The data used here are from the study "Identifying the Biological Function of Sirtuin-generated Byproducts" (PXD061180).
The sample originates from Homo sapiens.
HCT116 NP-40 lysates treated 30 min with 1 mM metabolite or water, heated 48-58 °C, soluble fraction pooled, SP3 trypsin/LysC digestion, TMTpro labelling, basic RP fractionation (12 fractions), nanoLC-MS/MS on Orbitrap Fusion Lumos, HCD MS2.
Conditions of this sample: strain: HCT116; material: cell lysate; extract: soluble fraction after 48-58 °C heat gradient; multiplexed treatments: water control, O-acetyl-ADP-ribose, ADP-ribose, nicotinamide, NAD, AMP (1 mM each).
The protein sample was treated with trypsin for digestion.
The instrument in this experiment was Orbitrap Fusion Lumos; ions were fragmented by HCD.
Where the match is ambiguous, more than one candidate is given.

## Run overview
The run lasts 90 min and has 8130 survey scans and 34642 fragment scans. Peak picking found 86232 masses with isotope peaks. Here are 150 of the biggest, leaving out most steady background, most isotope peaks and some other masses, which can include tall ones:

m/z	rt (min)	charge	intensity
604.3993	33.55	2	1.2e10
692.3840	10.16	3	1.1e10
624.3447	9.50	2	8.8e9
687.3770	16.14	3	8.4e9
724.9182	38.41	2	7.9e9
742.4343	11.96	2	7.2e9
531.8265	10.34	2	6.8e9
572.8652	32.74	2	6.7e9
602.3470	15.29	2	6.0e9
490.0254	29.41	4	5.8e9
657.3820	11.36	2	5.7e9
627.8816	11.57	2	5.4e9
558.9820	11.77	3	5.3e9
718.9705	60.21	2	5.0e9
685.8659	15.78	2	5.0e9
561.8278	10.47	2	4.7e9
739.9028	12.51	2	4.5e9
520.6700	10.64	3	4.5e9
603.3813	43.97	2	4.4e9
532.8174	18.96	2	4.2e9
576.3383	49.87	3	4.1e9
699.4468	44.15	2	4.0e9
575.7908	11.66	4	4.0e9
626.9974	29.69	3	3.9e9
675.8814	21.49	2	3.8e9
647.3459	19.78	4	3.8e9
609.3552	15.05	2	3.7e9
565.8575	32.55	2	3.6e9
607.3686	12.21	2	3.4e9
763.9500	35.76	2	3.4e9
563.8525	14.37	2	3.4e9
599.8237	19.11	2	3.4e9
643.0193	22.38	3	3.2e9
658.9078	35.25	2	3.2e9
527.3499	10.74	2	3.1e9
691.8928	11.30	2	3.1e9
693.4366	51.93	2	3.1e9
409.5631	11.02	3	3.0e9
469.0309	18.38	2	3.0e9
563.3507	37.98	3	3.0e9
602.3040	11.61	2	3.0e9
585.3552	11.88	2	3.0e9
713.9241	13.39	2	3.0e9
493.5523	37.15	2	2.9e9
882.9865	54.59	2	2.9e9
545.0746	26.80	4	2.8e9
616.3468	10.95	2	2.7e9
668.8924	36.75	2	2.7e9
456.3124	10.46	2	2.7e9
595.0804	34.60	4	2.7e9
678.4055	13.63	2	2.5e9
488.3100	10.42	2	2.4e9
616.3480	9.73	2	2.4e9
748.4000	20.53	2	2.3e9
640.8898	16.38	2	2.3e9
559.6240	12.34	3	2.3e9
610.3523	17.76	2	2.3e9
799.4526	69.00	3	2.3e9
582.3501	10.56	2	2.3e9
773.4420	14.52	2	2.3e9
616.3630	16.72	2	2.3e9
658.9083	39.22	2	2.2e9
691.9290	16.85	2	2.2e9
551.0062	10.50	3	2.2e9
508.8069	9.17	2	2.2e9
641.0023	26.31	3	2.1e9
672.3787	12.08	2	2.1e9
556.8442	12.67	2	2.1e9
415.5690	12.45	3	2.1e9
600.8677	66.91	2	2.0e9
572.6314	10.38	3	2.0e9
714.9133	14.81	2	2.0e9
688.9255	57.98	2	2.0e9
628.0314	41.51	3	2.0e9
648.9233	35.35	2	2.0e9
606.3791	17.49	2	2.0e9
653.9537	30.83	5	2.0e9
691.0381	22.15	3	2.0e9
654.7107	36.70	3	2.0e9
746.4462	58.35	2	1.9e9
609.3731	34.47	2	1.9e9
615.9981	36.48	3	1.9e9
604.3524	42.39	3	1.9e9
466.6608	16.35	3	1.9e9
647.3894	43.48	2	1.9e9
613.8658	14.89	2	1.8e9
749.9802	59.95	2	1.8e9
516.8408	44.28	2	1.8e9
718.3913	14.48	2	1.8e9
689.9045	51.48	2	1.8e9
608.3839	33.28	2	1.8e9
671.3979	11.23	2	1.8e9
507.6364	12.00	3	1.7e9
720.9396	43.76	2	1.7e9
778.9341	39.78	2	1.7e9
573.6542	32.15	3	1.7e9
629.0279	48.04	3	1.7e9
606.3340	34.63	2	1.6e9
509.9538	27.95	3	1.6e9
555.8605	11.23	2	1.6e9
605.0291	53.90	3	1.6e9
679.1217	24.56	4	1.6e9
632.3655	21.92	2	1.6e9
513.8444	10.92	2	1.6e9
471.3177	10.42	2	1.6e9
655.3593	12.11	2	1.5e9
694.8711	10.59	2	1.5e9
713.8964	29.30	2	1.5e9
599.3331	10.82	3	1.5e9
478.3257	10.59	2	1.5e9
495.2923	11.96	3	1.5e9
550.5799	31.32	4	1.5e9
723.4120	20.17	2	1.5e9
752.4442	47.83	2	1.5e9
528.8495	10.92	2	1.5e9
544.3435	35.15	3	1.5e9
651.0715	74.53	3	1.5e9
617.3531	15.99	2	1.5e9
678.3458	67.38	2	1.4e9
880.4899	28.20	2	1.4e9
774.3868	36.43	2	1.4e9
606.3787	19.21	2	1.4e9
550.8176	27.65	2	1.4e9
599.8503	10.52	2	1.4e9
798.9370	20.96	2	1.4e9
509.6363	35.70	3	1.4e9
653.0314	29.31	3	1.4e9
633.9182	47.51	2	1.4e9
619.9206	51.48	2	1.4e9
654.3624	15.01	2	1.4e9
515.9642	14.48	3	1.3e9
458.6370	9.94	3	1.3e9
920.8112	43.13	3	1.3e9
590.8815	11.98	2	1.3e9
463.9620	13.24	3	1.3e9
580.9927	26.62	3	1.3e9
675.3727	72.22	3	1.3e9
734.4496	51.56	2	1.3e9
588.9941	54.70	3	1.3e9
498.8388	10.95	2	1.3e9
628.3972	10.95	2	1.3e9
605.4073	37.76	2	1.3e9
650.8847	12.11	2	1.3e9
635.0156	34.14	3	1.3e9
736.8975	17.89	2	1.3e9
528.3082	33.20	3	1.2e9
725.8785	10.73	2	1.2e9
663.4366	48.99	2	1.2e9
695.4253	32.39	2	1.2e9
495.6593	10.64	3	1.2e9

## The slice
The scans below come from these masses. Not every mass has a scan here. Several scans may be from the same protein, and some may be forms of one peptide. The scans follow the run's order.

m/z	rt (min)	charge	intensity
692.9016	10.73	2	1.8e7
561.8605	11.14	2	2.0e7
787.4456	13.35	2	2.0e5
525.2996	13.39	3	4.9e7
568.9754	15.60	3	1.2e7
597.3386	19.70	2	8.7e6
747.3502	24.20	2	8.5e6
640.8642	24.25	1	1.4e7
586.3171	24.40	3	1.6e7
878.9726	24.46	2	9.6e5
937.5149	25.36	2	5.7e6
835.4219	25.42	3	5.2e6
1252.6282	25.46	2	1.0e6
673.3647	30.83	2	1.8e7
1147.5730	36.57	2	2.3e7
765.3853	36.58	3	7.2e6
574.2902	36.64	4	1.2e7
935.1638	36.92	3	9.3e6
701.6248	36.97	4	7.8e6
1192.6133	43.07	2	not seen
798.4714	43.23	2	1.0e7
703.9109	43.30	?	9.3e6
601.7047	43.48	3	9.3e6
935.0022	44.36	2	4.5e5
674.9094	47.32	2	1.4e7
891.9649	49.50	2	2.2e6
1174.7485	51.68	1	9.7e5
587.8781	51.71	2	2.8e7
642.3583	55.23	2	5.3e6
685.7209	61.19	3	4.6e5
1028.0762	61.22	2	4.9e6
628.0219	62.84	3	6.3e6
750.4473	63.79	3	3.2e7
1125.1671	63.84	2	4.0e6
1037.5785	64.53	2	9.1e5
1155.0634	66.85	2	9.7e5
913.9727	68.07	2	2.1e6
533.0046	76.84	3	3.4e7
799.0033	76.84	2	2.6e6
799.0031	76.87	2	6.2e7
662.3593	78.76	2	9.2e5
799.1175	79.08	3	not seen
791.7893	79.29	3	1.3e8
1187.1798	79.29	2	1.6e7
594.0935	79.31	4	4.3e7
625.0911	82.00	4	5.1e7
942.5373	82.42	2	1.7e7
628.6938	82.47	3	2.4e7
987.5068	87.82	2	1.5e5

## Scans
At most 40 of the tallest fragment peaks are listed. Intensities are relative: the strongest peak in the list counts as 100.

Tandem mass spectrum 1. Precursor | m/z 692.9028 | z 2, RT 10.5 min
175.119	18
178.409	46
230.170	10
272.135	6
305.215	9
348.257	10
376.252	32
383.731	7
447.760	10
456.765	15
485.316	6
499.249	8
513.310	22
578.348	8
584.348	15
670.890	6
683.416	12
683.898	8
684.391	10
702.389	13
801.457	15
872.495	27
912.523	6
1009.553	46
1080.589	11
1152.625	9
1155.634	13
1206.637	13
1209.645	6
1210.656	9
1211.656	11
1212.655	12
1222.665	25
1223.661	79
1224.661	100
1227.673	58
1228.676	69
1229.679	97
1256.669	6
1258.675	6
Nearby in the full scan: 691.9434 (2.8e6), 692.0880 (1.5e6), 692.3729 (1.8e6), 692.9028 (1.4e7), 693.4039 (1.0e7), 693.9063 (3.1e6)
Assignment: (+304.21)-AHAVTQLANR (prob. 0.99)
Ions assigned:
ion	m/z
y1	175.12
y6	702.39
y7	801.46
y8	872.50
y9	1009.55
b1	376.25
b2	513.31
b3	584.35
b4	683.42
b6	912.52
b6 2+	456.77
y2-NH3	272.14
b5-H2O 2+	383.73
b6-H2O 2+	447.76
a1	348.26
a2	485.32
precursor-H2O 2+	683.90
precursor-NH3 2+	684.39
whole tag	305.22

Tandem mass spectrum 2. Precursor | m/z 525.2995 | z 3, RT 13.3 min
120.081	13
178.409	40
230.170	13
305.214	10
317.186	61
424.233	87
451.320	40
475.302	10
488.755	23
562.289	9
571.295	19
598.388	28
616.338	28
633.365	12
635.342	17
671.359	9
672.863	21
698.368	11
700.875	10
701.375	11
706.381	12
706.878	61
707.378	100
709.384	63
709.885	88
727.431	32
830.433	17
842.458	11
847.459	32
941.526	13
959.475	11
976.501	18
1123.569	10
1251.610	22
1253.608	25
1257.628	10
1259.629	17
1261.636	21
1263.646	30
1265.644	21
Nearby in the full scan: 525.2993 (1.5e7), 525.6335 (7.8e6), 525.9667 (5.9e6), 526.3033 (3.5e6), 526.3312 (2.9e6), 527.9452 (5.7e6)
Assignment: (+304.21)-RGDVDEFK(+304.21) (prob. 0.99)
Ions assigned:
ion	m/z
y1	451.32
y2	598.39
y3	727.43
y4	842.46
y5	941.53
b3	633.37
b3 2+	317.19
b5	847.46
b5 2+	424.23
b6	976.50
b6 2+	488.76
b7	1123.57
b7 2+	562.29
b3-NH3	616.34
b5-NH3	830.43
b6-NH3	959.48
immonium F	120.08
whole tag	305.21

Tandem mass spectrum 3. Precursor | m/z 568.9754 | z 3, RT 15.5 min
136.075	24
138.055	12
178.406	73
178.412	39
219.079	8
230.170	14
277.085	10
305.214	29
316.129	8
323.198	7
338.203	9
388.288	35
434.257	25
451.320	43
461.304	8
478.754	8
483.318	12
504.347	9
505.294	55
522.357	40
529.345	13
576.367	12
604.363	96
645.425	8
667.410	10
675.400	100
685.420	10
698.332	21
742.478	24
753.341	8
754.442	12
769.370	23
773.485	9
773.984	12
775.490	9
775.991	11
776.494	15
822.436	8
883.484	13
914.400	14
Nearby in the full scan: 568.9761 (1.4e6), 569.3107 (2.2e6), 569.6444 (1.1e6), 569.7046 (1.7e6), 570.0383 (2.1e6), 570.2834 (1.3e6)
Assignment: (+304.21)-EAVAM(+15.99)ES(-18.01)YAK(+304.21) (prob. 0.85)
Ions assigned:
ion	m/z
y1	451.32
y2	522.36
y3	685.42
y4	754.44
y5	883.48
b1	434.26
b2	505.29
b3	604.36
b4	675.40
b5	822.44
y2-H2O	504.35
y3-H2O	667.41
a3	576.37
AM(+15.99) internal	219.08
M(+15.99)E internal	277.09
immonium Y	136.08
whole tag	305.21

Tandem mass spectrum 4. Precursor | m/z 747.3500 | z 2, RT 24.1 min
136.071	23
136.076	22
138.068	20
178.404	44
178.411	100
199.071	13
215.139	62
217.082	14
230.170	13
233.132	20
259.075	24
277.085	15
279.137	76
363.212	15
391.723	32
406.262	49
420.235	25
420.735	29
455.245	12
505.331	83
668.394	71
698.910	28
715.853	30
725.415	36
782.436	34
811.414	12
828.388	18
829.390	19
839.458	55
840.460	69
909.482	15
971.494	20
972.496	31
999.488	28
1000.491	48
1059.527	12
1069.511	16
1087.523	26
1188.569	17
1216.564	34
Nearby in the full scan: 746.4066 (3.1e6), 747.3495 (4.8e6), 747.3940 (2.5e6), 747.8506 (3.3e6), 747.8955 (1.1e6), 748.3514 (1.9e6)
Assignment: (+304.21)-TVYGGGC(+57.02)SEM(+15.99)L (prob. 0.99)
Ions assigned:
ion	m/z
y2	279.14
b1	406.26
b2	505.33
b3	668.39
b4	725.42
b5	782.44
b6	839.46
b7	999.49
y2-CH4SO	215.14
a7	971.49
immonium Y	136.08

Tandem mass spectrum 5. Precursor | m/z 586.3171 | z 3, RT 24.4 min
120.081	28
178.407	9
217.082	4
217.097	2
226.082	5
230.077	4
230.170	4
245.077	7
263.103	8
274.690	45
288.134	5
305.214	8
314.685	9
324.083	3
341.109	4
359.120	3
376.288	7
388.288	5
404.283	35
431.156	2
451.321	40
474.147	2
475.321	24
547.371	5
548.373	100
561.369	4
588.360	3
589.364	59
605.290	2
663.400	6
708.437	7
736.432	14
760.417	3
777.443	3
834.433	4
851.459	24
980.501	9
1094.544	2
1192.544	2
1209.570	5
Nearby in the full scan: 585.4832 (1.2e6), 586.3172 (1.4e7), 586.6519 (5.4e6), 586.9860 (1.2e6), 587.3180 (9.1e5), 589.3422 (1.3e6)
Assignment: (+304.21)-VANFDENDPK(+304.21) (prob. 0.99)
Ions assigned:
ion	m/z
y1	451.32
y2	548.37
y2 2+	274.69
y3	663.40
y4	777.44
b1	404.28
b2	475.32
b3	589.36
b4	736.43
b5	851.46
b6	980.50
b7	1094.54
b8	1209.57
y4-NH3	760.42
b5-NH3	834.43
b8-NH3	1192.54
a1	376.29
a3	561.37
a4	708.44
DE-CO internal	217.08
ND internal	230.08
DE internal	245.08
FD internal	263.10
DEN-H2O internal	341.11
DEN internal	359.12
DEND internal	474.15
immonium F	120.08
whole tag	305.21

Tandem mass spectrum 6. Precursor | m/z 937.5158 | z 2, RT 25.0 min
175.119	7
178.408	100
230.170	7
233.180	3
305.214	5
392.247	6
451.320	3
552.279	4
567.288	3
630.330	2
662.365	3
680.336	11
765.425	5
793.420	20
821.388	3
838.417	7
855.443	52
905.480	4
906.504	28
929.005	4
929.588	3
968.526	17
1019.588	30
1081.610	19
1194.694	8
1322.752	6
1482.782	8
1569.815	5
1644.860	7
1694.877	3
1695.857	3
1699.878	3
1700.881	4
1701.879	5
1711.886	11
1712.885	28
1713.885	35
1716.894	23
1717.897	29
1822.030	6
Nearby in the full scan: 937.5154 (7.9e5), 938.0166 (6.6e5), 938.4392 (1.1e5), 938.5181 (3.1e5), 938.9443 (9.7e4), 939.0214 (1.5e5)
Assignment: (+304.21)-SC(+57.02)QIIIPQNQVNR (prob. 0.99)
Ions assigned:
ion	m/z
y1	175.12
y5	630.33
y7	855.44
y8	968.53
y9	1081.61
y10	1194.69
y11	1322.75
y12	1482.78
b1	392.25
b2	552.28
b3	680.34
b4	793.42
b5	906.50
b6	1019.59
y7-NH3	838.42
a4	765.43
precursor-NH3 2+	929.01
PQNQV internal	567.29
whole tag	305.21

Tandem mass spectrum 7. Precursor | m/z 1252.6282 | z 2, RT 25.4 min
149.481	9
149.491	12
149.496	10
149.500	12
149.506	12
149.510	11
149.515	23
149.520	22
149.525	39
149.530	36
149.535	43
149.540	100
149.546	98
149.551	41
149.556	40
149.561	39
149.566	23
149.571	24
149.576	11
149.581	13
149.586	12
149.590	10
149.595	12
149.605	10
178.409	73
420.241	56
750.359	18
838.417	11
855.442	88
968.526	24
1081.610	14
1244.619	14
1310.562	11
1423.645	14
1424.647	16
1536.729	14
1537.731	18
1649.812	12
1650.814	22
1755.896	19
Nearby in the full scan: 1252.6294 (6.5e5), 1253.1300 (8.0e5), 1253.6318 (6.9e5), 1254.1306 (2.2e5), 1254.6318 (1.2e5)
Compared with scan 6, the neutral mass is about 630.22 Da heavier. The peaks in common include that scan's y7, y8 and y9. Shifted by that mass: that scan's b3 to 1310.56 (b9 here), b4 to 1423.65 (b10 here), b5 to 1536.73 (b11 here), b6 to 1649.81 (b12 here).
Assignment: (+304.21)-N(+0.98)TNDANSC(+57.02)QIIIPQNQVNR (prob. 0.90)
Ions assigned:
ion	m/z
y7	855.44
y8	968.53
y9	1081.61
b1	420.24
b4	750.36
b9	1310.56
b10	1423.65
b11	1536.73
b12	1649.81
y7-NH3	838.42
b10 13C	1424.65
b11 13C	1537.73
b12 13C	1650.81

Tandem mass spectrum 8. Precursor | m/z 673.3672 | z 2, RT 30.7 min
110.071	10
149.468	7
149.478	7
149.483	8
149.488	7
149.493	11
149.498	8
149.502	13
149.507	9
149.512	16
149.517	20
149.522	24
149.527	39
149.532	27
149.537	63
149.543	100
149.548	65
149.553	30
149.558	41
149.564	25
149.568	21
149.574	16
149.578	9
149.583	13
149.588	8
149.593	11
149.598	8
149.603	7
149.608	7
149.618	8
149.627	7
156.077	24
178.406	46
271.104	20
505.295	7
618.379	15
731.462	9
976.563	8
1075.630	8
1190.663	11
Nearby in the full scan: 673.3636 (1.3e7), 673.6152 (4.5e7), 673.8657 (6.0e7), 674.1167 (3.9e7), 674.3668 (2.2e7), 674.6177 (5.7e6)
Assignment: (+304.21)-EALLSSAVDH (prob. 0.85)
Ions assigned:
ion	m/z
y1	156.08
y2	271.10
b2	505.30
b3	618.38
b4	731.46
b7	976.56
b8	1075.63
b9	1190.66
immonium H	110.07

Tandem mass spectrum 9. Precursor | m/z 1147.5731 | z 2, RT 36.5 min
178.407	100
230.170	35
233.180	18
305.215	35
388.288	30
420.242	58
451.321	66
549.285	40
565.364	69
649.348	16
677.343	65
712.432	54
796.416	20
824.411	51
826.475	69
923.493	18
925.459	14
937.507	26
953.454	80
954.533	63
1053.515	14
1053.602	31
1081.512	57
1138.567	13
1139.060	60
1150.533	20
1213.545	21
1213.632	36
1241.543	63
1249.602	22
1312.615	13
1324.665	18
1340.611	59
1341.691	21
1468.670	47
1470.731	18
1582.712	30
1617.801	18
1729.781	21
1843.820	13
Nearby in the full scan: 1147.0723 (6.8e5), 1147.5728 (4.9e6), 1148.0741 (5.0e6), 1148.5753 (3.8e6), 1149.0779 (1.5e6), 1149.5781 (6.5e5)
Assignment: (+304.21)-DEQFEQC(+57.02)VQNFNK(+304.21) (prob. 0.99)
Ions assigned:
ion	m/z
y1	451.32
y2	565.36
y3	712.43
y4	826.48
y5	954.53
y6	1053.60
y7	1213.63
y8	1341.69
y9	1470.73
y10	1617.80
b1	420.24
b2	549.29
b3	677.34
b4	824.41
b5	953.45
b6	1081.51
b7	1241.54
b8	1340.61
b9	1468.67
b10	1582.71
b11	1729.78
b12	1843.82
y5-NH3	937.51
y8-NH3	1324.67
a3	649.35
a4	796.42
a5	925.46
a6	1053.52
a7	1213.55
a8	1312.62
precursor-H2O 2+	1138.57
precursor-NH3 2+	1139.06
whole tag	305.22

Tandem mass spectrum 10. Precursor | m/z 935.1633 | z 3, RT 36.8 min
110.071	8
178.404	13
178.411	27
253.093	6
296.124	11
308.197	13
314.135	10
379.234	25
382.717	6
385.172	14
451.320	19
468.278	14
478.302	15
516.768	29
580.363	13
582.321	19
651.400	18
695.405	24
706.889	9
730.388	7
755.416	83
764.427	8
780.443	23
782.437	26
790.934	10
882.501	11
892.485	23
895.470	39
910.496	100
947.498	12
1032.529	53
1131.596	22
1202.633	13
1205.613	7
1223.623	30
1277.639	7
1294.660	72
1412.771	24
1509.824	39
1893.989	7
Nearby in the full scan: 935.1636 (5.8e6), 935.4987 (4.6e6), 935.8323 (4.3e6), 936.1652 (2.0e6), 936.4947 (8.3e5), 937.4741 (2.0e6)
Assignment: (+304.21)-YNLSQPSEAPPLAVHDEAEK(+304.21) (prob. 0.99)
Ions assigned:
ion	m/z
y1	451.32
y2	580.36
y3	651.40
y4	780.44
y5	895.47
y6	1032.53
y6 2+	516.77
y7	1131.60
y8	1202.63
y10	1412.77
y10 2+	706.89
y11	1509.82
y11 2+	755.42
y12 2+	790.93
y15	1893.99
y15 2+	947.50
b1	468.28
b2	582.32
b3	695.41
b4	782.44
b5	910.50
b8	1223.62
b9	1294.66
b4-H2O	764.43
b5-H2O	892.49
b8-H2O	1205.61
b9-NH3	1277.64
a5	882.50
HD internal	253.09
PSE-H2O internal	296.12
PPL internal	308.20
PSE internal	314.14
APPL internal	379.23
PSEA internal	385.17
PPLAV internal	478.30
immonium H	110.07

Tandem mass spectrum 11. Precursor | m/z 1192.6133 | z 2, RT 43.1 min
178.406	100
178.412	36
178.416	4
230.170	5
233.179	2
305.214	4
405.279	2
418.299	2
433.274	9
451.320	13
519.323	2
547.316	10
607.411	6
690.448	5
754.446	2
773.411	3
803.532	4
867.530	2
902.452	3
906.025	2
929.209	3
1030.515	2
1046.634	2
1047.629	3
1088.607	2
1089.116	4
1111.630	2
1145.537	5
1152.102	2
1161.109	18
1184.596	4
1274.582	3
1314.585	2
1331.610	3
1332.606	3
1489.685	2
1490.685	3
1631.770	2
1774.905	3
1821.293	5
Assignment: (+304.21)-QNPEEQDEGWLM(+15.99)GVK(+304.21) (prob. 0.90)
Ions assigned:
ion	m/z
y1	451.32
y3	607.41
y4	754.45
y5	867.53
b1	433.27
b2	547.32
b4	773.41
b5	902.45
b6	1030.52
b7	1145.54
b8	1274.58
b9	1331.61
y4-CH4SO	690.45
y5-CH4SO	803.53
y7-CH4SO	1046.63
b9-NH3	1314.59
a1	405.28
a2	519.32
whole tag	305.21
b9 13C	1332.61

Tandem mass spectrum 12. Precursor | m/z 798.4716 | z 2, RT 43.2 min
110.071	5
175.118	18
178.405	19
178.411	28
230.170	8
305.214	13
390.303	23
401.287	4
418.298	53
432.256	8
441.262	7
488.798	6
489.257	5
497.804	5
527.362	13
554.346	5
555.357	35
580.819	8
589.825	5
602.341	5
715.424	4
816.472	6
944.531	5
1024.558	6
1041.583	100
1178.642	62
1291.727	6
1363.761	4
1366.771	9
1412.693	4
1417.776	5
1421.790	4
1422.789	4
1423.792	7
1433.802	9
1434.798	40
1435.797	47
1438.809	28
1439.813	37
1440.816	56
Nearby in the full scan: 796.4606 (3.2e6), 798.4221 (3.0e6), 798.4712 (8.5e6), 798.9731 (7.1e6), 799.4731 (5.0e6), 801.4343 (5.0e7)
Assignment: (+304.21)-IHPQTIIAGWR (prob. 0.99)
Ions assigned:
ion	m/z
y1	175.12
y4	489.26
y5	602.34
y6	715.42
y7	816.47
y8	944.53
y9	1041.58
y10	1178.64
y10 2+	589.83
b1	418.30
b2	555.36
b5 2+	441.26
b6 2+	497.80
b7 2+	554.35
y9-NH3	1024.56
y10-H2O 2+	580.82
b5-H2O 2+	432.26
b6-H2O 2+	488.80
a1	390.30
a2	527.36
immonium H	110.07
whole tag	305.21

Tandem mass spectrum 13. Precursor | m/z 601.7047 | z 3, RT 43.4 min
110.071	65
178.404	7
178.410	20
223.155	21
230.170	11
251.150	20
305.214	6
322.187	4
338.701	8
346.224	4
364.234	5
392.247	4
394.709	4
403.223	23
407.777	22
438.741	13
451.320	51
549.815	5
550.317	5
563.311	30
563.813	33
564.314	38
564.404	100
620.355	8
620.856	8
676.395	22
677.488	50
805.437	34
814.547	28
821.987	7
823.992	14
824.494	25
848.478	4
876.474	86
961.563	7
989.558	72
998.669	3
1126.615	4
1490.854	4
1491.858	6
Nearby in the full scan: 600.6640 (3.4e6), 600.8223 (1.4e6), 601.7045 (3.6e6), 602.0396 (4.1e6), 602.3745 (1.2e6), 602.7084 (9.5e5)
Assignment: (+304.21)-SGNLEAIHIIK(+304.21) (prob. 0.99)
Ions assigned:
ion	m/z
y1	451.32
y2	564.40
y3	677.49
y4	814.55
y4 2+	407.78
y6	998.67
b1	392.25
b3	563.31
b4	676.40
b5	805.44
b6	876.47
b7	989.56
b8	1126.62
b8 2+	563.81
b9 2+	620.36
a6	848.48
a7	961.56
IH-CO internal	223.16
IH internal	251.15
AIH internal	322.19
IHI internal	364.23
immonium H	110.07
whole tag	305.21
b8 2+ 13C	564.31
b9 2+ 13C	620.86

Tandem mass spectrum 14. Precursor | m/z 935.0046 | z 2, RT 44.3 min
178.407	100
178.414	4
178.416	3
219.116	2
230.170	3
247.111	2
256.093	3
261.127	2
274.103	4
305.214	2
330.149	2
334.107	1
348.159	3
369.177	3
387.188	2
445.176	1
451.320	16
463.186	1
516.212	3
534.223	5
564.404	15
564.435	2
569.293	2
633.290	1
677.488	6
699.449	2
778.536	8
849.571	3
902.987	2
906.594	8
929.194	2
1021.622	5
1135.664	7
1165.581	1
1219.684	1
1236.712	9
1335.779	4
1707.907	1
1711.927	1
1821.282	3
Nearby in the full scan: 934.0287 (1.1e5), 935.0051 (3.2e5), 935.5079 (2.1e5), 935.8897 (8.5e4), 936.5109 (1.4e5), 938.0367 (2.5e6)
Assignment: DASLM(+15.99)VTNDGATILK(+304.21) (prob. 0.99)
Ions assigned:
ion	m/z
y1	451.32
y2	564.40
y3	677.49
y4	778.54
y5	849.57
y6	906.59
y7	1021.62
y8	1135.66
y9	1236.71
y10	1335.78
b3	274.10
b4	387.19
b5	534.22
b6	633.29
y9-NH3	1219.68
b3-H2O	256.09
b4-H2O	369.18
b5-H2O	516.21
b6-CH4SO	569.29
M(+15.99)V-CO internal	219.12
M(+15.99)V internal	247.11
LM(+15.99) internal	261.13
SLM(+15.99)-H2O internal	330.15
SLM(+15.99) internal	348.16
whole tag	305.21

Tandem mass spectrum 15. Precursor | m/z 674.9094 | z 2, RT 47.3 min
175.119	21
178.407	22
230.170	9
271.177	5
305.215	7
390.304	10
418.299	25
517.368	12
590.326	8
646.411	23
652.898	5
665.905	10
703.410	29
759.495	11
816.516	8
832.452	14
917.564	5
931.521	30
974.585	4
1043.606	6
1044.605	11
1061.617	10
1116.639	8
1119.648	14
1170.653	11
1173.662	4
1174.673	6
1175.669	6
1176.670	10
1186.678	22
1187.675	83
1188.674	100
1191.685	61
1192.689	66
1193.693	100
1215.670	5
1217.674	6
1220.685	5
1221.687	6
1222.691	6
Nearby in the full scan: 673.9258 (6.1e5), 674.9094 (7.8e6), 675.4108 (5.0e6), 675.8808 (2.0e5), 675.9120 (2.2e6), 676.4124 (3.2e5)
Assignment: (+304.21)-LVELGTGSLR (prob. 0.99)
Ions assigned:
ion	m/z
y1	175.12
y6	590.33
y7	703.41
y8	832.45
y9	931.52
b1	418.30
b2	517.37
b3	646.41
b4	759.50
b5	816.52
b6	917.56
b7	974.59
b8	1061.62
y2-NH3	271.18
b8-H2O	1043.61
a1	390.30
precursor-H2O 2+	665.91
whole tag	305.22

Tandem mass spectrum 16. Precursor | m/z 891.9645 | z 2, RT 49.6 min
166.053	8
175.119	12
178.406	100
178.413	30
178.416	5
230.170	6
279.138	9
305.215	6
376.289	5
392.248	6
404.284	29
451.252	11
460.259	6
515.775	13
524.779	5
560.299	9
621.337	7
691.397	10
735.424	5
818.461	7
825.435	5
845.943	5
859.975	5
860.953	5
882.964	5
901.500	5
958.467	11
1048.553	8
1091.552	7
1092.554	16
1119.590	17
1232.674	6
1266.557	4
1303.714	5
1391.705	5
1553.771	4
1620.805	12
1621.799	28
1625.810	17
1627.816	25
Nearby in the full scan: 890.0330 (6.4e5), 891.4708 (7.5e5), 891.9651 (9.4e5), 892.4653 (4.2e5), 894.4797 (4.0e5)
Assignment: (+304.21)-VPSTETEALASNLM(+15.99) (prob. 0.90)
Ions assigned:
ion	m/z
y1	166.05
y2	279.14
b1	404.28
b5	818.46
b7	1048.55
b8	1119.59
b9	1232.67
b10	1303.71
b6-H2O	901.50
a1	376.29
precursor-H2O 2+	882.96
whole tag	305.22

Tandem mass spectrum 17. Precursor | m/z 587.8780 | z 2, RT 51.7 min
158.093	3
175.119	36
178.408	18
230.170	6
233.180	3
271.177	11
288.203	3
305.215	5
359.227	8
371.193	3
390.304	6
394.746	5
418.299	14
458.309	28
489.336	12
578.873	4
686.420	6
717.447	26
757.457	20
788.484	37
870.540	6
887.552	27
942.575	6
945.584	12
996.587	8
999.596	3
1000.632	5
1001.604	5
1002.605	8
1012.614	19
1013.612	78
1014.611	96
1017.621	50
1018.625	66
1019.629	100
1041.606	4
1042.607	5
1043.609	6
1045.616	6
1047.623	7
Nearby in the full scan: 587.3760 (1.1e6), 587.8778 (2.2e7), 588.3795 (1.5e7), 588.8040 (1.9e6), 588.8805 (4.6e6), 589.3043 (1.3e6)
Assignment: (+304.21)-LAVEAVLR (prob. 0.98)
Ions assigned:
ion	m/z
y1	175.12
y2	288.20
y4	458.31
y6	686.42
y7	757.46
b1	418.30
b2	489.34
b4	717.45
b5	788.48
b6	887.55
b7	1000.63
y1-NH3	158.09
y2-NH3	271.18
a1	390.30
precursor-H2O 2+	578.87
AVEA internal	371.19
whole tag	305.22

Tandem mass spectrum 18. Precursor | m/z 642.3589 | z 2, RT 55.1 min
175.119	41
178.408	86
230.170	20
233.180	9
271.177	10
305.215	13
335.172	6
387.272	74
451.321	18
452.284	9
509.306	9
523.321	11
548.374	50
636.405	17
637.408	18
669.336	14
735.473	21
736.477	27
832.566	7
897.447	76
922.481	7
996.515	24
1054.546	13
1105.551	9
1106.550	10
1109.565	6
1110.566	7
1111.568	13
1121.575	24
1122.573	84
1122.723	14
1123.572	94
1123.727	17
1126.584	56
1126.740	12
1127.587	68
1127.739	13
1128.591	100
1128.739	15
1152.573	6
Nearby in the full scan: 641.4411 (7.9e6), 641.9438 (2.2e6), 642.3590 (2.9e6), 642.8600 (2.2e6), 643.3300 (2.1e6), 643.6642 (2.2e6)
Assignment: (+304.21)-GFC(+57.02)LDVIR (prob. 0.99)
Ions assigned:
ion	m/z
y1	175.12
y3	387.27
y7	922.48
b2	509.31
b3	669.34
b5	897.45
b6	996.52
y2-NH3	271.18
whole tag	305.22

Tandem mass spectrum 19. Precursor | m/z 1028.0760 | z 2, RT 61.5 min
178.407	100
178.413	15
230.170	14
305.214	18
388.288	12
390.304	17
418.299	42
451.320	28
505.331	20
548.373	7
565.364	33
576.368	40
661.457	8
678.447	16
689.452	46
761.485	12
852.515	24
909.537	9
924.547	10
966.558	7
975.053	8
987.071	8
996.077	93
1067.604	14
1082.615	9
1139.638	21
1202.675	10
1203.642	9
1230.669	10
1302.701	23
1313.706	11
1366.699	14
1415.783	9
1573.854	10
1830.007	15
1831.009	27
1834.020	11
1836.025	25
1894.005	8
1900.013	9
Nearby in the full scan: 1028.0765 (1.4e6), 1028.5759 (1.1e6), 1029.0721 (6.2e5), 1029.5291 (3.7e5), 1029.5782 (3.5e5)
Assignment: (+304.21)-LSAIYGGTYM(+15.99)LNK(+304.21) (prob. 0.99)
Ions assigned:
ion	m/z
y1	451.32
y2	565.36
y3	678.45
y8	1203.64
y9	1366.70
b1	418.30
b2	505.33
b3	576.37
b4	689.45
b5	852.52
b6	909.54
b7	966.56
b8	1067.60
b9	1230.67
y4-CH4SO	761.49
y5-CH4SO	924.55
y7-CH4SO	1082.62
y8-CH4SO	1139.64
y9-CH4SO	1302.70
y10-CH4SO	1415.78
y12-CH4SO	1573.85
b10-CH4SO	1313.71
a1	390.30
a3	548.37
a4	661.46
a9	1202.68
precursor-CH4SO 2+	996.08
whole tag	305.21

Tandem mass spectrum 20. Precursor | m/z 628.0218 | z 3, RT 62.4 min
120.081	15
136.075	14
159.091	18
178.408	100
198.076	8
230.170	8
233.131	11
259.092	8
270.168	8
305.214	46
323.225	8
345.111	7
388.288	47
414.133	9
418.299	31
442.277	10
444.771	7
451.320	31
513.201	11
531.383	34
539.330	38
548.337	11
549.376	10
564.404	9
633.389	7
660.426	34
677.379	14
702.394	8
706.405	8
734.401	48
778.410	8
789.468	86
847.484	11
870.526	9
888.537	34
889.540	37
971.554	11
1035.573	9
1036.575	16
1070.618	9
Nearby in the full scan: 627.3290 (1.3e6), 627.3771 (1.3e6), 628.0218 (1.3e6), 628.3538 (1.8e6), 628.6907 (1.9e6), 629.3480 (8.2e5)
Assignment: (+304.21)-LIEEVM(+15.99)IGED(-18.01)K(+304.21) (prob. 0.85) / (+304.21)-LIEEVM(+15.99)IGE(-18.01)DK(+304.21) (prob. 0.05)
Ions assigned (first sequence):
ion	m/z
y1	451.32
y2	548.34
y3	677.38
y4	734.40
y5	847.48
b1	418.30
b2	531.38
b3	660.43
b4	789.47
b5	888.54
b6	1035.57
b5-H2O	870.53
EE internal	259.09
whole tag	305.21
b5 13C	889.54

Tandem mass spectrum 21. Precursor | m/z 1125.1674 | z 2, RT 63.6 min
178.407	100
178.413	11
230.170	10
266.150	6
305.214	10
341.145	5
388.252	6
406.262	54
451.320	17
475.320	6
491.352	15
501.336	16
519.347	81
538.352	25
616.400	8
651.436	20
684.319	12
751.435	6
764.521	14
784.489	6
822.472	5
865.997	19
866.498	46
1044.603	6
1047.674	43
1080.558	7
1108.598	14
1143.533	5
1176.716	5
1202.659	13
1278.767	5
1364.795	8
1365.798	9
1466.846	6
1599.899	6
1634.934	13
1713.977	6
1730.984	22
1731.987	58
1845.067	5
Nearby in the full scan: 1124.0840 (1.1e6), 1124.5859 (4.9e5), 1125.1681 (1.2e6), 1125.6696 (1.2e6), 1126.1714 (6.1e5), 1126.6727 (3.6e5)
Assignment: (+304.21)-TLPPATSTEPSVILSK(+304.21) (prob. 0.99)
Ions assigned:
ion	m/z
y1	451.32
y2	538.35
y3	651.44
y4	764.52
y7	1047.67
y8	1176.72
y10	1364.80
y14	1730.98
y14 2+	866.00
b1	406.26
b2	519.35
b3	616.40
b5	784.49
b9	1202.66
b2-H2O	501.34
a2	491.35
PPA internal	266.15
whole tag	305.21
y10 13C	1365.80

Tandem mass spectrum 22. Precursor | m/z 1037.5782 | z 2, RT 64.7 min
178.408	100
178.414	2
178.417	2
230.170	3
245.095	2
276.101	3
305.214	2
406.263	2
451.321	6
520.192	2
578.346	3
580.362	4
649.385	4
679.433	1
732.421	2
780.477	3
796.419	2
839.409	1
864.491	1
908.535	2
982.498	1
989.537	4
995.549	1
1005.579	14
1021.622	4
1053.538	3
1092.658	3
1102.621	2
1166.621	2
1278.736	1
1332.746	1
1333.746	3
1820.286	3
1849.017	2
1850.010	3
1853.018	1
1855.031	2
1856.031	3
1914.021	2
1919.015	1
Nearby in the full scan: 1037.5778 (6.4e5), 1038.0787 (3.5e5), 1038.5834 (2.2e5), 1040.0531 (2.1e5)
Assignment: (+304.21)-TTAAM(+15.99)WALQTVEK(+304.21) (prob. 0.99)
Ions assigned:
ion	m/z
y1	451.32
y2	580.36
y3	679.43
y4	780.48
y5	908.54
y6	1021.62
y7	1092.66
y8	1278.74
b1	406.26
b3	578.35
b4	649.39
b5	796.42
b6	982.50
b7	1053.54
b8	1166.62
b5-CH4SO	732.42
b7-CH4SO	989.54
b8-CH4SO	1102.62
precursor-CH4SO 2+	1005.58
whole tag	305.21

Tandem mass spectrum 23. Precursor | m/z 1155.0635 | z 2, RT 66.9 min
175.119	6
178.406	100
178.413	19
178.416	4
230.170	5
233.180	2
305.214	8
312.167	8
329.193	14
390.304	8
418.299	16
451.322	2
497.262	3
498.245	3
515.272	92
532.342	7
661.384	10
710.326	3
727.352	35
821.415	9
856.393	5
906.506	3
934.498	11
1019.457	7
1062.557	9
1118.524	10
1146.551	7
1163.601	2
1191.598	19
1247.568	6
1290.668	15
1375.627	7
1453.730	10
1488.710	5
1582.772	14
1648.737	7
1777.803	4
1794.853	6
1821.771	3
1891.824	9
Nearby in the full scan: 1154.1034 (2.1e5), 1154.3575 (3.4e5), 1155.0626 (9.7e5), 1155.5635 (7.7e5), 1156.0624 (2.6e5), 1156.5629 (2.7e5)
Assignment: (+304.21)-LNEC(+57.02)LQEVYEPDWPGR (prob. 0.99)
Ions assigned:
ion	m/z
y1	175.12
y3	329.19
y4	515.27
y6	727.35
y7	856.39
y8	1019.46
y9	1118.52
y10	1247.57
y11	1375.63
y12	1488.71
y13	1648.74
y15	1891.82
b1	418.30
b2	532.34
b3	661.38
b4	821.42
b5	934.50
b6	1062.56
b7	1191.60
b8	1290.67
b9	1453.73
b10	1582.77
b12	1794.85
y3-NH3	312.17
y4-H2O	497.26
y4-NH3	498.25
y6-NH3	710.33
a1	390.30
a5	906.51
a7	1163.60
precursor-NH3 2+	1146.55
whole tag	305.21

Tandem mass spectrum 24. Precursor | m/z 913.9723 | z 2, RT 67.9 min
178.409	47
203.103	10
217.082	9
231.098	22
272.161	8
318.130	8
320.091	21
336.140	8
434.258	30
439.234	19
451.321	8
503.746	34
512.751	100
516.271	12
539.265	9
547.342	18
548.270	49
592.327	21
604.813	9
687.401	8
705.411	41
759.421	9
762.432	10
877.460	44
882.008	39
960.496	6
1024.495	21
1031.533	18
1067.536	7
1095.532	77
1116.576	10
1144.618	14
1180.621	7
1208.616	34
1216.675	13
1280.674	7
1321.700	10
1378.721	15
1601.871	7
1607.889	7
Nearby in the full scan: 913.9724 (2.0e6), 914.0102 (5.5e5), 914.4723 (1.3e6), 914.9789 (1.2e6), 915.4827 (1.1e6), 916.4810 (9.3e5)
Assignment: (+304.21)-EGTIGDM(+15.99)AILGITES (prob. 0.99)
Ions assigned:
ion	m/z
y3	336.14
b1	434.26
b3	592.33
b4	705.41
b5	762.43
b6	877.46
b7	1024.50
b8	1095.53
b9	1208.62
b10	1321.70
b11	1378.72
y2-H2O	217.08
y3-H2O	318.13
b4-H2O	687.40
b7-CH4SO	960.50
b8-CH4SO	1031.53
b9-CH4SO	1144.62
a8	1067.54
a9	1180.62
GTI internal	272.16
GDM(+15.99) internal	320.09

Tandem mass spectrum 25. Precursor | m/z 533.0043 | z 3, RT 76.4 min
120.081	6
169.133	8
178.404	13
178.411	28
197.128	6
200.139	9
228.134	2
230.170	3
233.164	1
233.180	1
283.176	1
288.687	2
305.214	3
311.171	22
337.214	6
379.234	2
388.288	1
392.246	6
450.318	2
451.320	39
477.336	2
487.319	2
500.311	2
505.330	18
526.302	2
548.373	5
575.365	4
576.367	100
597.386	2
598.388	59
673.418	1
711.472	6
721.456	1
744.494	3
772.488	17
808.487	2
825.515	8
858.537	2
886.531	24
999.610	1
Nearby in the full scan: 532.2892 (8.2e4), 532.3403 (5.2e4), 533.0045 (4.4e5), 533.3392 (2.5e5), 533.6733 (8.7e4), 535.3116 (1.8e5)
Assignment: (+304.21)-SLAPVNIFK(+304.21) (prob. 0.99)
Ions assigned:
ion	m/z
y1	451.32
y2	598.39
y3	711.47
y4	825.52
b1	392.25
b2	505.33
b3	576.37
b4	673.42
b5	772.49
b6	886.53
b7	999.61
y4-NH3	808.49
b2-H2O	487.32
a2	477.34
a3	548.37
a5	744.49
a6	858.54
PV-CO internal	169.13
PV internal	197.13
NI-CO internal	200.14
NI internal	228.13
PVN internal	311.17
immonium F	120.08
whole tag	305.21

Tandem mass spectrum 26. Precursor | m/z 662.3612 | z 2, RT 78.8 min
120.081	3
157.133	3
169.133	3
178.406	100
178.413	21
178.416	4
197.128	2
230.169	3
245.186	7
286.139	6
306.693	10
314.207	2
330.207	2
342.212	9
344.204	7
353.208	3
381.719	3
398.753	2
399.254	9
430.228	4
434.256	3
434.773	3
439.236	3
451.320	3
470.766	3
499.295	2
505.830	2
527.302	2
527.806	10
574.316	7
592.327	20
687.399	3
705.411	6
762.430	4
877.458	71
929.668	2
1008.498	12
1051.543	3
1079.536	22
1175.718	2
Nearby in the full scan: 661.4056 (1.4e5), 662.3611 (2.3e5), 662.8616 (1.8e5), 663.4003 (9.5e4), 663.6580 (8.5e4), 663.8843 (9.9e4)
Compared with scan 24, the neutral mass is about 503.22 Da lighter. The peaks in common include scan 24's b1, b3, b4, b5 and b6.
Assignment: (+304.21)-EGTIGDMAIL (prob. 0.99)
Ions assigned:
ion	m/z
y2	245.19
b1	434.26
b3	592.33
b4	705.41
b5	762.43
b6	877.46
b7	1008.50
b8	1079.54
b3-H2O	574.32
b4-H2O	687.40
a8	1051.54
IGD internal	286.14

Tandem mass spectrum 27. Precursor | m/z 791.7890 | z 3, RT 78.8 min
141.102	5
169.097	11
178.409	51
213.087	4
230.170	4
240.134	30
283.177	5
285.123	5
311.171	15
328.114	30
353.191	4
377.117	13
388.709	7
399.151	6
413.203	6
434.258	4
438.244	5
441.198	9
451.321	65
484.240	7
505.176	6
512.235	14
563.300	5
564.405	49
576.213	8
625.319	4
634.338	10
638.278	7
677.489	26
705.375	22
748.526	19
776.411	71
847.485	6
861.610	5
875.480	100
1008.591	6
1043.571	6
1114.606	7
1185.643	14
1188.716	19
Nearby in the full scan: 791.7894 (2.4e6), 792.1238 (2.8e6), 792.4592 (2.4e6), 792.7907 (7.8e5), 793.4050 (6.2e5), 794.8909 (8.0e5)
Assignment: (+304.21)-EEAAAVPAAAPDDLALLK(+304.21) (prob. 0.99)
Ions assigned:
ion	m/z
y1	451.32
y2	564.41
y3	677.49
y4	748.53
y5	861.61
y8	1188.72
b1	434.26
b2	563.30
b3	634.34
b4	705.38
b5	776.41
b6	875.48
b8	1043.57
b9	1114.61
b10	1185.64
a6	847.49
PA-CO internal	141.10
PA internal	169.10
PD internal	213.09
PAA internal	240.13
PAAA internal	311.17
PDD internal	328.11
APDD internal	399.15
PDDL internal	441.20
PDDLA internal	512.24
PDDLAL internal	625.32

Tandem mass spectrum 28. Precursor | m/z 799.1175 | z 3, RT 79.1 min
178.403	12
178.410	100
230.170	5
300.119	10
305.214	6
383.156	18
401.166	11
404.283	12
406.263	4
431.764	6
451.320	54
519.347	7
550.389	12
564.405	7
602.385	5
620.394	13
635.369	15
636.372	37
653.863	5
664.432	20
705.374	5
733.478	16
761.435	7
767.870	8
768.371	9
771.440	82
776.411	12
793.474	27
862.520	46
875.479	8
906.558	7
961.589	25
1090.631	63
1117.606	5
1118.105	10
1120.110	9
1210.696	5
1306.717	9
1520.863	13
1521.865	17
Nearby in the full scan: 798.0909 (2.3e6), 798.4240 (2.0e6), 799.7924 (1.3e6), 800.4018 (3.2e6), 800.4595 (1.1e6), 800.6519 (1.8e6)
Assignment: (+304.21)-EEAAAVPAAAPDDLALLK(+304.21) with a sodium ion in place of a proton (+21.982 Da) (unlocalised) (prob. 0.40)
Ions assigned:
ion	m/z
y1	451.32
y2	564.41
y8	1210.70
y12	1520.86
b4	705.37
b5	776.41
b6	875.48
a1	406.26
whole tag	305.21
y12 13C	1521.87

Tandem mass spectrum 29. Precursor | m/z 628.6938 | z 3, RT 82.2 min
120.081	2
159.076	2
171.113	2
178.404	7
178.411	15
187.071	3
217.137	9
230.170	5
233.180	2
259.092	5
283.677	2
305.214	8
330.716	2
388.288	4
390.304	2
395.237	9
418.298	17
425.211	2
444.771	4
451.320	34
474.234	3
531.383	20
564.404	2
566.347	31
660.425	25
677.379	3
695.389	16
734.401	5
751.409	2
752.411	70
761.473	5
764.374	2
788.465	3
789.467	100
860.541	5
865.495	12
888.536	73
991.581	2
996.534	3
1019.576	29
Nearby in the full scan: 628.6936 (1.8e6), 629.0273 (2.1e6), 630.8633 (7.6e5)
Relative to scan 20, the neutral mass is about 2.02 Da heavier. Shared peaks include that scan's b1, b2, b3, b4, b5 and y1.
Assignment: (+304.21)-LIEEVMIGEDK(+304.21) (prob. 0.99)
Ions assigned:
ion	m/z
y1	451.32
y2	566.35
y2 2+	283.68
y3	695.39
y4	752.41
y5	865.50
y6	996.53
b1	418.30
b2	531.38
b3	660.43
b4	789.47
b5	888.54
b6	1019.58
y3-H2O	677.38
y4-H2O	734.40
a1	390.30
a4	761.47
a5	860.54
a6	991.58
GE-CO internal	159.08
IG internal	171.11
GE internal	187.07
EE internal	259.09
whole tag	305.21

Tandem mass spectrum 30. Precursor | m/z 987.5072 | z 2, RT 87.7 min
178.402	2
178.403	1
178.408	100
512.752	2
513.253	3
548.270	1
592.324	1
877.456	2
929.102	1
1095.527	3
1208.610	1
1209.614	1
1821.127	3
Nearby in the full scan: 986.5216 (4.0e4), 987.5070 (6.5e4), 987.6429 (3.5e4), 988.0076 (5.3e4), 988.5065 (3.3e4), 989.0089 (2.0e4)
Against scan 24, the neutral mass is about 147.07 Da heavier. The peaks in common include that scan's b3, b6, b8 and b9.
Assignment: (+304.21)-EGTIGDM(+15.99)AILGITESF (prob. 0.90)
Ions assigned:
ion	m/z
b3	592.32
b6	877.46
b8	1095.53
b9	1208.61
b9 13C	1209.61

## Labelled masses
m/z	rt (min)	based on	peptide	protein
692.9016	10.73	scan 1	(+304.21)-AHAVTQLANR	CCT2
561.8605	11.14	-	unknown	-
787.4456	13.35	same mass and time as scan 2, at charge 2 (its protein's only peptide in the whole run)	(+304.21)-RGDVDEFK(+304.21)	FAM118B (rests on one peptide)
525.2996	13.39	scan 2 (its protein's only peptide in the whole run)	(+304.21)-RGDVDEFK(+304.21)	FAM118B (rests on one peptide)
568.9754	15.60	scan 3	(+304.21)-EAVAM(+15.99)ES(-18.01)YAK(+304.21)	CCT2
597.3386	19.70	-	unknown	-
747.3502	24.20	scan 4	(+304.21)-TVYGGGC(+57.02)SEM(+15.99)L	CCT2
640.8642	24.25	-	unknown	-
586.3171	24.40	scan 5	(+304.21)-VANFDENDPK(+304.21)	GDI1
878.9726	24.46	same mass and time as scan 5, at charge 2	(+304.21)-VANFDENDPK(+304.21)	GDI1
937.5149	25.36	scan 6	(+304.21)-SC(+57.02)QIIIPQNQVNR	GDI1 (or a close relative)
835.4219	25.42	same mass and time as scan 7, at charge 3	(+304.21)-N(+0.98)TNDANSC(+57.02)QIIIPQNQVNR	GDI1 (or a close relative)
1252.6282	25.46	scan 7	(+304.21)-N(+0.98)TNDANSC(+57.02)QIIIPQNQVNR	GDI1 (or a close relative)
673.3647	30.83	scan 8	(+304.21)-EALLSSAVDH	CCT2
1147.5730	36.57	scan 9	(+304.21)-DEQFEQC(+57.02)VQNFNK(+304.21)	BIN1
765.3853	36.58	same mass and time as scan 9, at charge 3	(+304.21)-DEQFEQC(+57.02)VQNFNK(+304.21)	BIN1
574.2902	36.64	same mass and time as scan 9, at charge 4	(+304.21)-DEQFEQC(+57.02)VQNFNK(+304.21)	BIN1
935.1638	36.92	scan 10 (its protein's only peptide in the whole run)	(+304.21)-YNLSQPSEAPPLAVHDEAEK(+304.21)	RFX1 (rests on one peptide)
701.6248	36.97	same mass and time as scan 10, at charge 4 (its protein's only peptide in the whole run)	(+304.21)-YNLSQPSEAPPLAVHDEAEK(+304.21)	RFX1 (rests on one peptide)
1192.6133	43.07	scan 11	(+304.21)-QNPEEQDEGWLM(+15.99)GVK(+304.21)	BIN1
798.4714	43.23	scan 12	(+304.21)-IHPQTIIAGWR	CCT2
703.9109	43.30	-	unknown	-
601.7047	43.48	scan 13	(+304.21)-SGNLEAIHIIK(+304.21)	CCT2
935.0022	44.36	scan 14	DASLM(+15.99)VTNDGATILK(+304.21)	CCT2
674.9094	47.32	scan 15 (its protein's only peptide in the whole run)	(+304.21)-LVELGTGSLR	LRFN4 (rests on one peptide)
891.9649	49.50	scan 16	(+304.21)-VPSTETEALASNLM(+15.99)	GDI1
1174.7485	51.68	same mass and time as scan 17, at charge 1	(+304.21)-LAVEAVLR	CCT2
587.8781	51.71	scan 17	(+304.21)-LAVEAVLR	CCT2
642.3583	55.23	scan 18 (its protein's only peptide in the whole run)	(+304.21)-GFC(+57.02)LDVIR	BRMS1 (rests on one peptide)
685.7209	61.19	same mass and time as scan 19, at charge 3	(+304.21)-LSAIYGGTYM(+15.99)LNK(+304.21)	GDI1 (or a close relative)
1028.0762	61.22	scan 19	(+304.21)-LSAIYGGTYM(+15.99)LNK(+304.21)	GDI1 (or a close relative)
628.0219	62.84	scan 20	(+304.21)-LIEEVM(+15.99)IGED(-18.01)K(+304.21) (site uncertain)	CCT2
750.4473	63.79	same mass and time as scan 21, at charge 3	(+304.21)-TLPPATSTEPSVILSK(+304.21)	MTDH
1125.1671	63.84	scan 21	(+304.21)-TLPPATSTEPSVILSK(+304.21)	MTDH
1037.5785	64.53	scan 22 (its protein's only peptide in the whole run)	(+304.21)-TTAAM(+15.99)WALQTVEK(+304.21)	TMEM205 (rests on one peptide)
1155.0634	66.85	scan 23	(+304.21)-LNEC(+57.02)LQEVYEPDWPGR	BIN1
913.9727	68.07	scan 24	(+304.21)-EGTIGDM(+15.99)AILGITES	CCT2
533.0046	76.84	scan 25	(+304.21)-SLAPVNIFK(+304.21)	CCT2
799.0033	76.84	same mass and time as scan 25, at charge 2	(+304.21)-SLAPVNIFK(+304.21)	CCT2
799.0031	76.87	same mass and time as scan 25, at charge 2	(+304.21)-SLAPVNIFK(+304.21)	CCT2
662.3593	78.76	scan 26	(+304.21)-EGTIGDMAIL	CCT2
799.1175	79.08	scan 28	(+304.21)-EEAAAVPAAAPDDLALLK(+304.21) plus a sodium ion in place of a proton (+21.982 Da), site not determined (only a guess)	MTDH, if the peptide is right
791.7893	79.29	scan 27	(+304.21)-EEAAAVPAAAPDDLALLK(+304.21)	MTDH
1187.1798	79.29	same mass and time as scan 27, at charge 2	(+304.21)-EEAAAVPAAAPDDLALLK(+304.21)	MTDH
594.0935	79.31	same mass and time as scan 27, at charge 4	(+304.21)-EEAAAVPAAAPDDLALLK(+304.21)	MTDH
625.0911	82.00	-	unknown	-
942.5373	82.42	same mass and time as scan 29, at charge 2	(+304.21)-LIEEVMIGEDK(+304.21)	CCT2
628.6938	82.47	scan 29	(+304.21)-LIEEVMIGEDK(+304.21)	CCT2
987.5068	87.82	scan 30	(+304.21)-EGTIGDM(+15.99)AILGITESF	CCT2

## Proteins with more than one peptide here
- Scans 1, 3, 4, 8, 12, 13, 14, 17, 20, 24, 25, 26, 29 and 30: 13 peptides of T-complex protein 1 subunit beta (CCT2, P78371). These scans cover residues 5-13, 58-72, 121-131, 139-148, 182-189, 193-203, 348-358, 406-416, 418-427, 432-441 and 482-497 of its 535 residues.
- Scans 5, 6, 7, 16 and 19: 5 peptides of Rab GDP dissociation inhibitor alpha (GDI1, P31150). These scans cover residues 119-132, 147-156, 241-253 and 310-328 of its 447 residues. 3 of the peptides could also come from a close relative.
- Scans 9, 11 and 23: 3 peptides of Myc box-dependent-interacting protein 1 (BIN1, O00499). These scans cover residues 41-53, 82-97 and 553-567 of its 593 residues.
- Scans 21 and 27: 2 peptides of Protein LYRIC (MTDH, Q86UE4). These scans cover residues 90-107 and 511-526 of its 582 residues. Scan 28 may belong here too.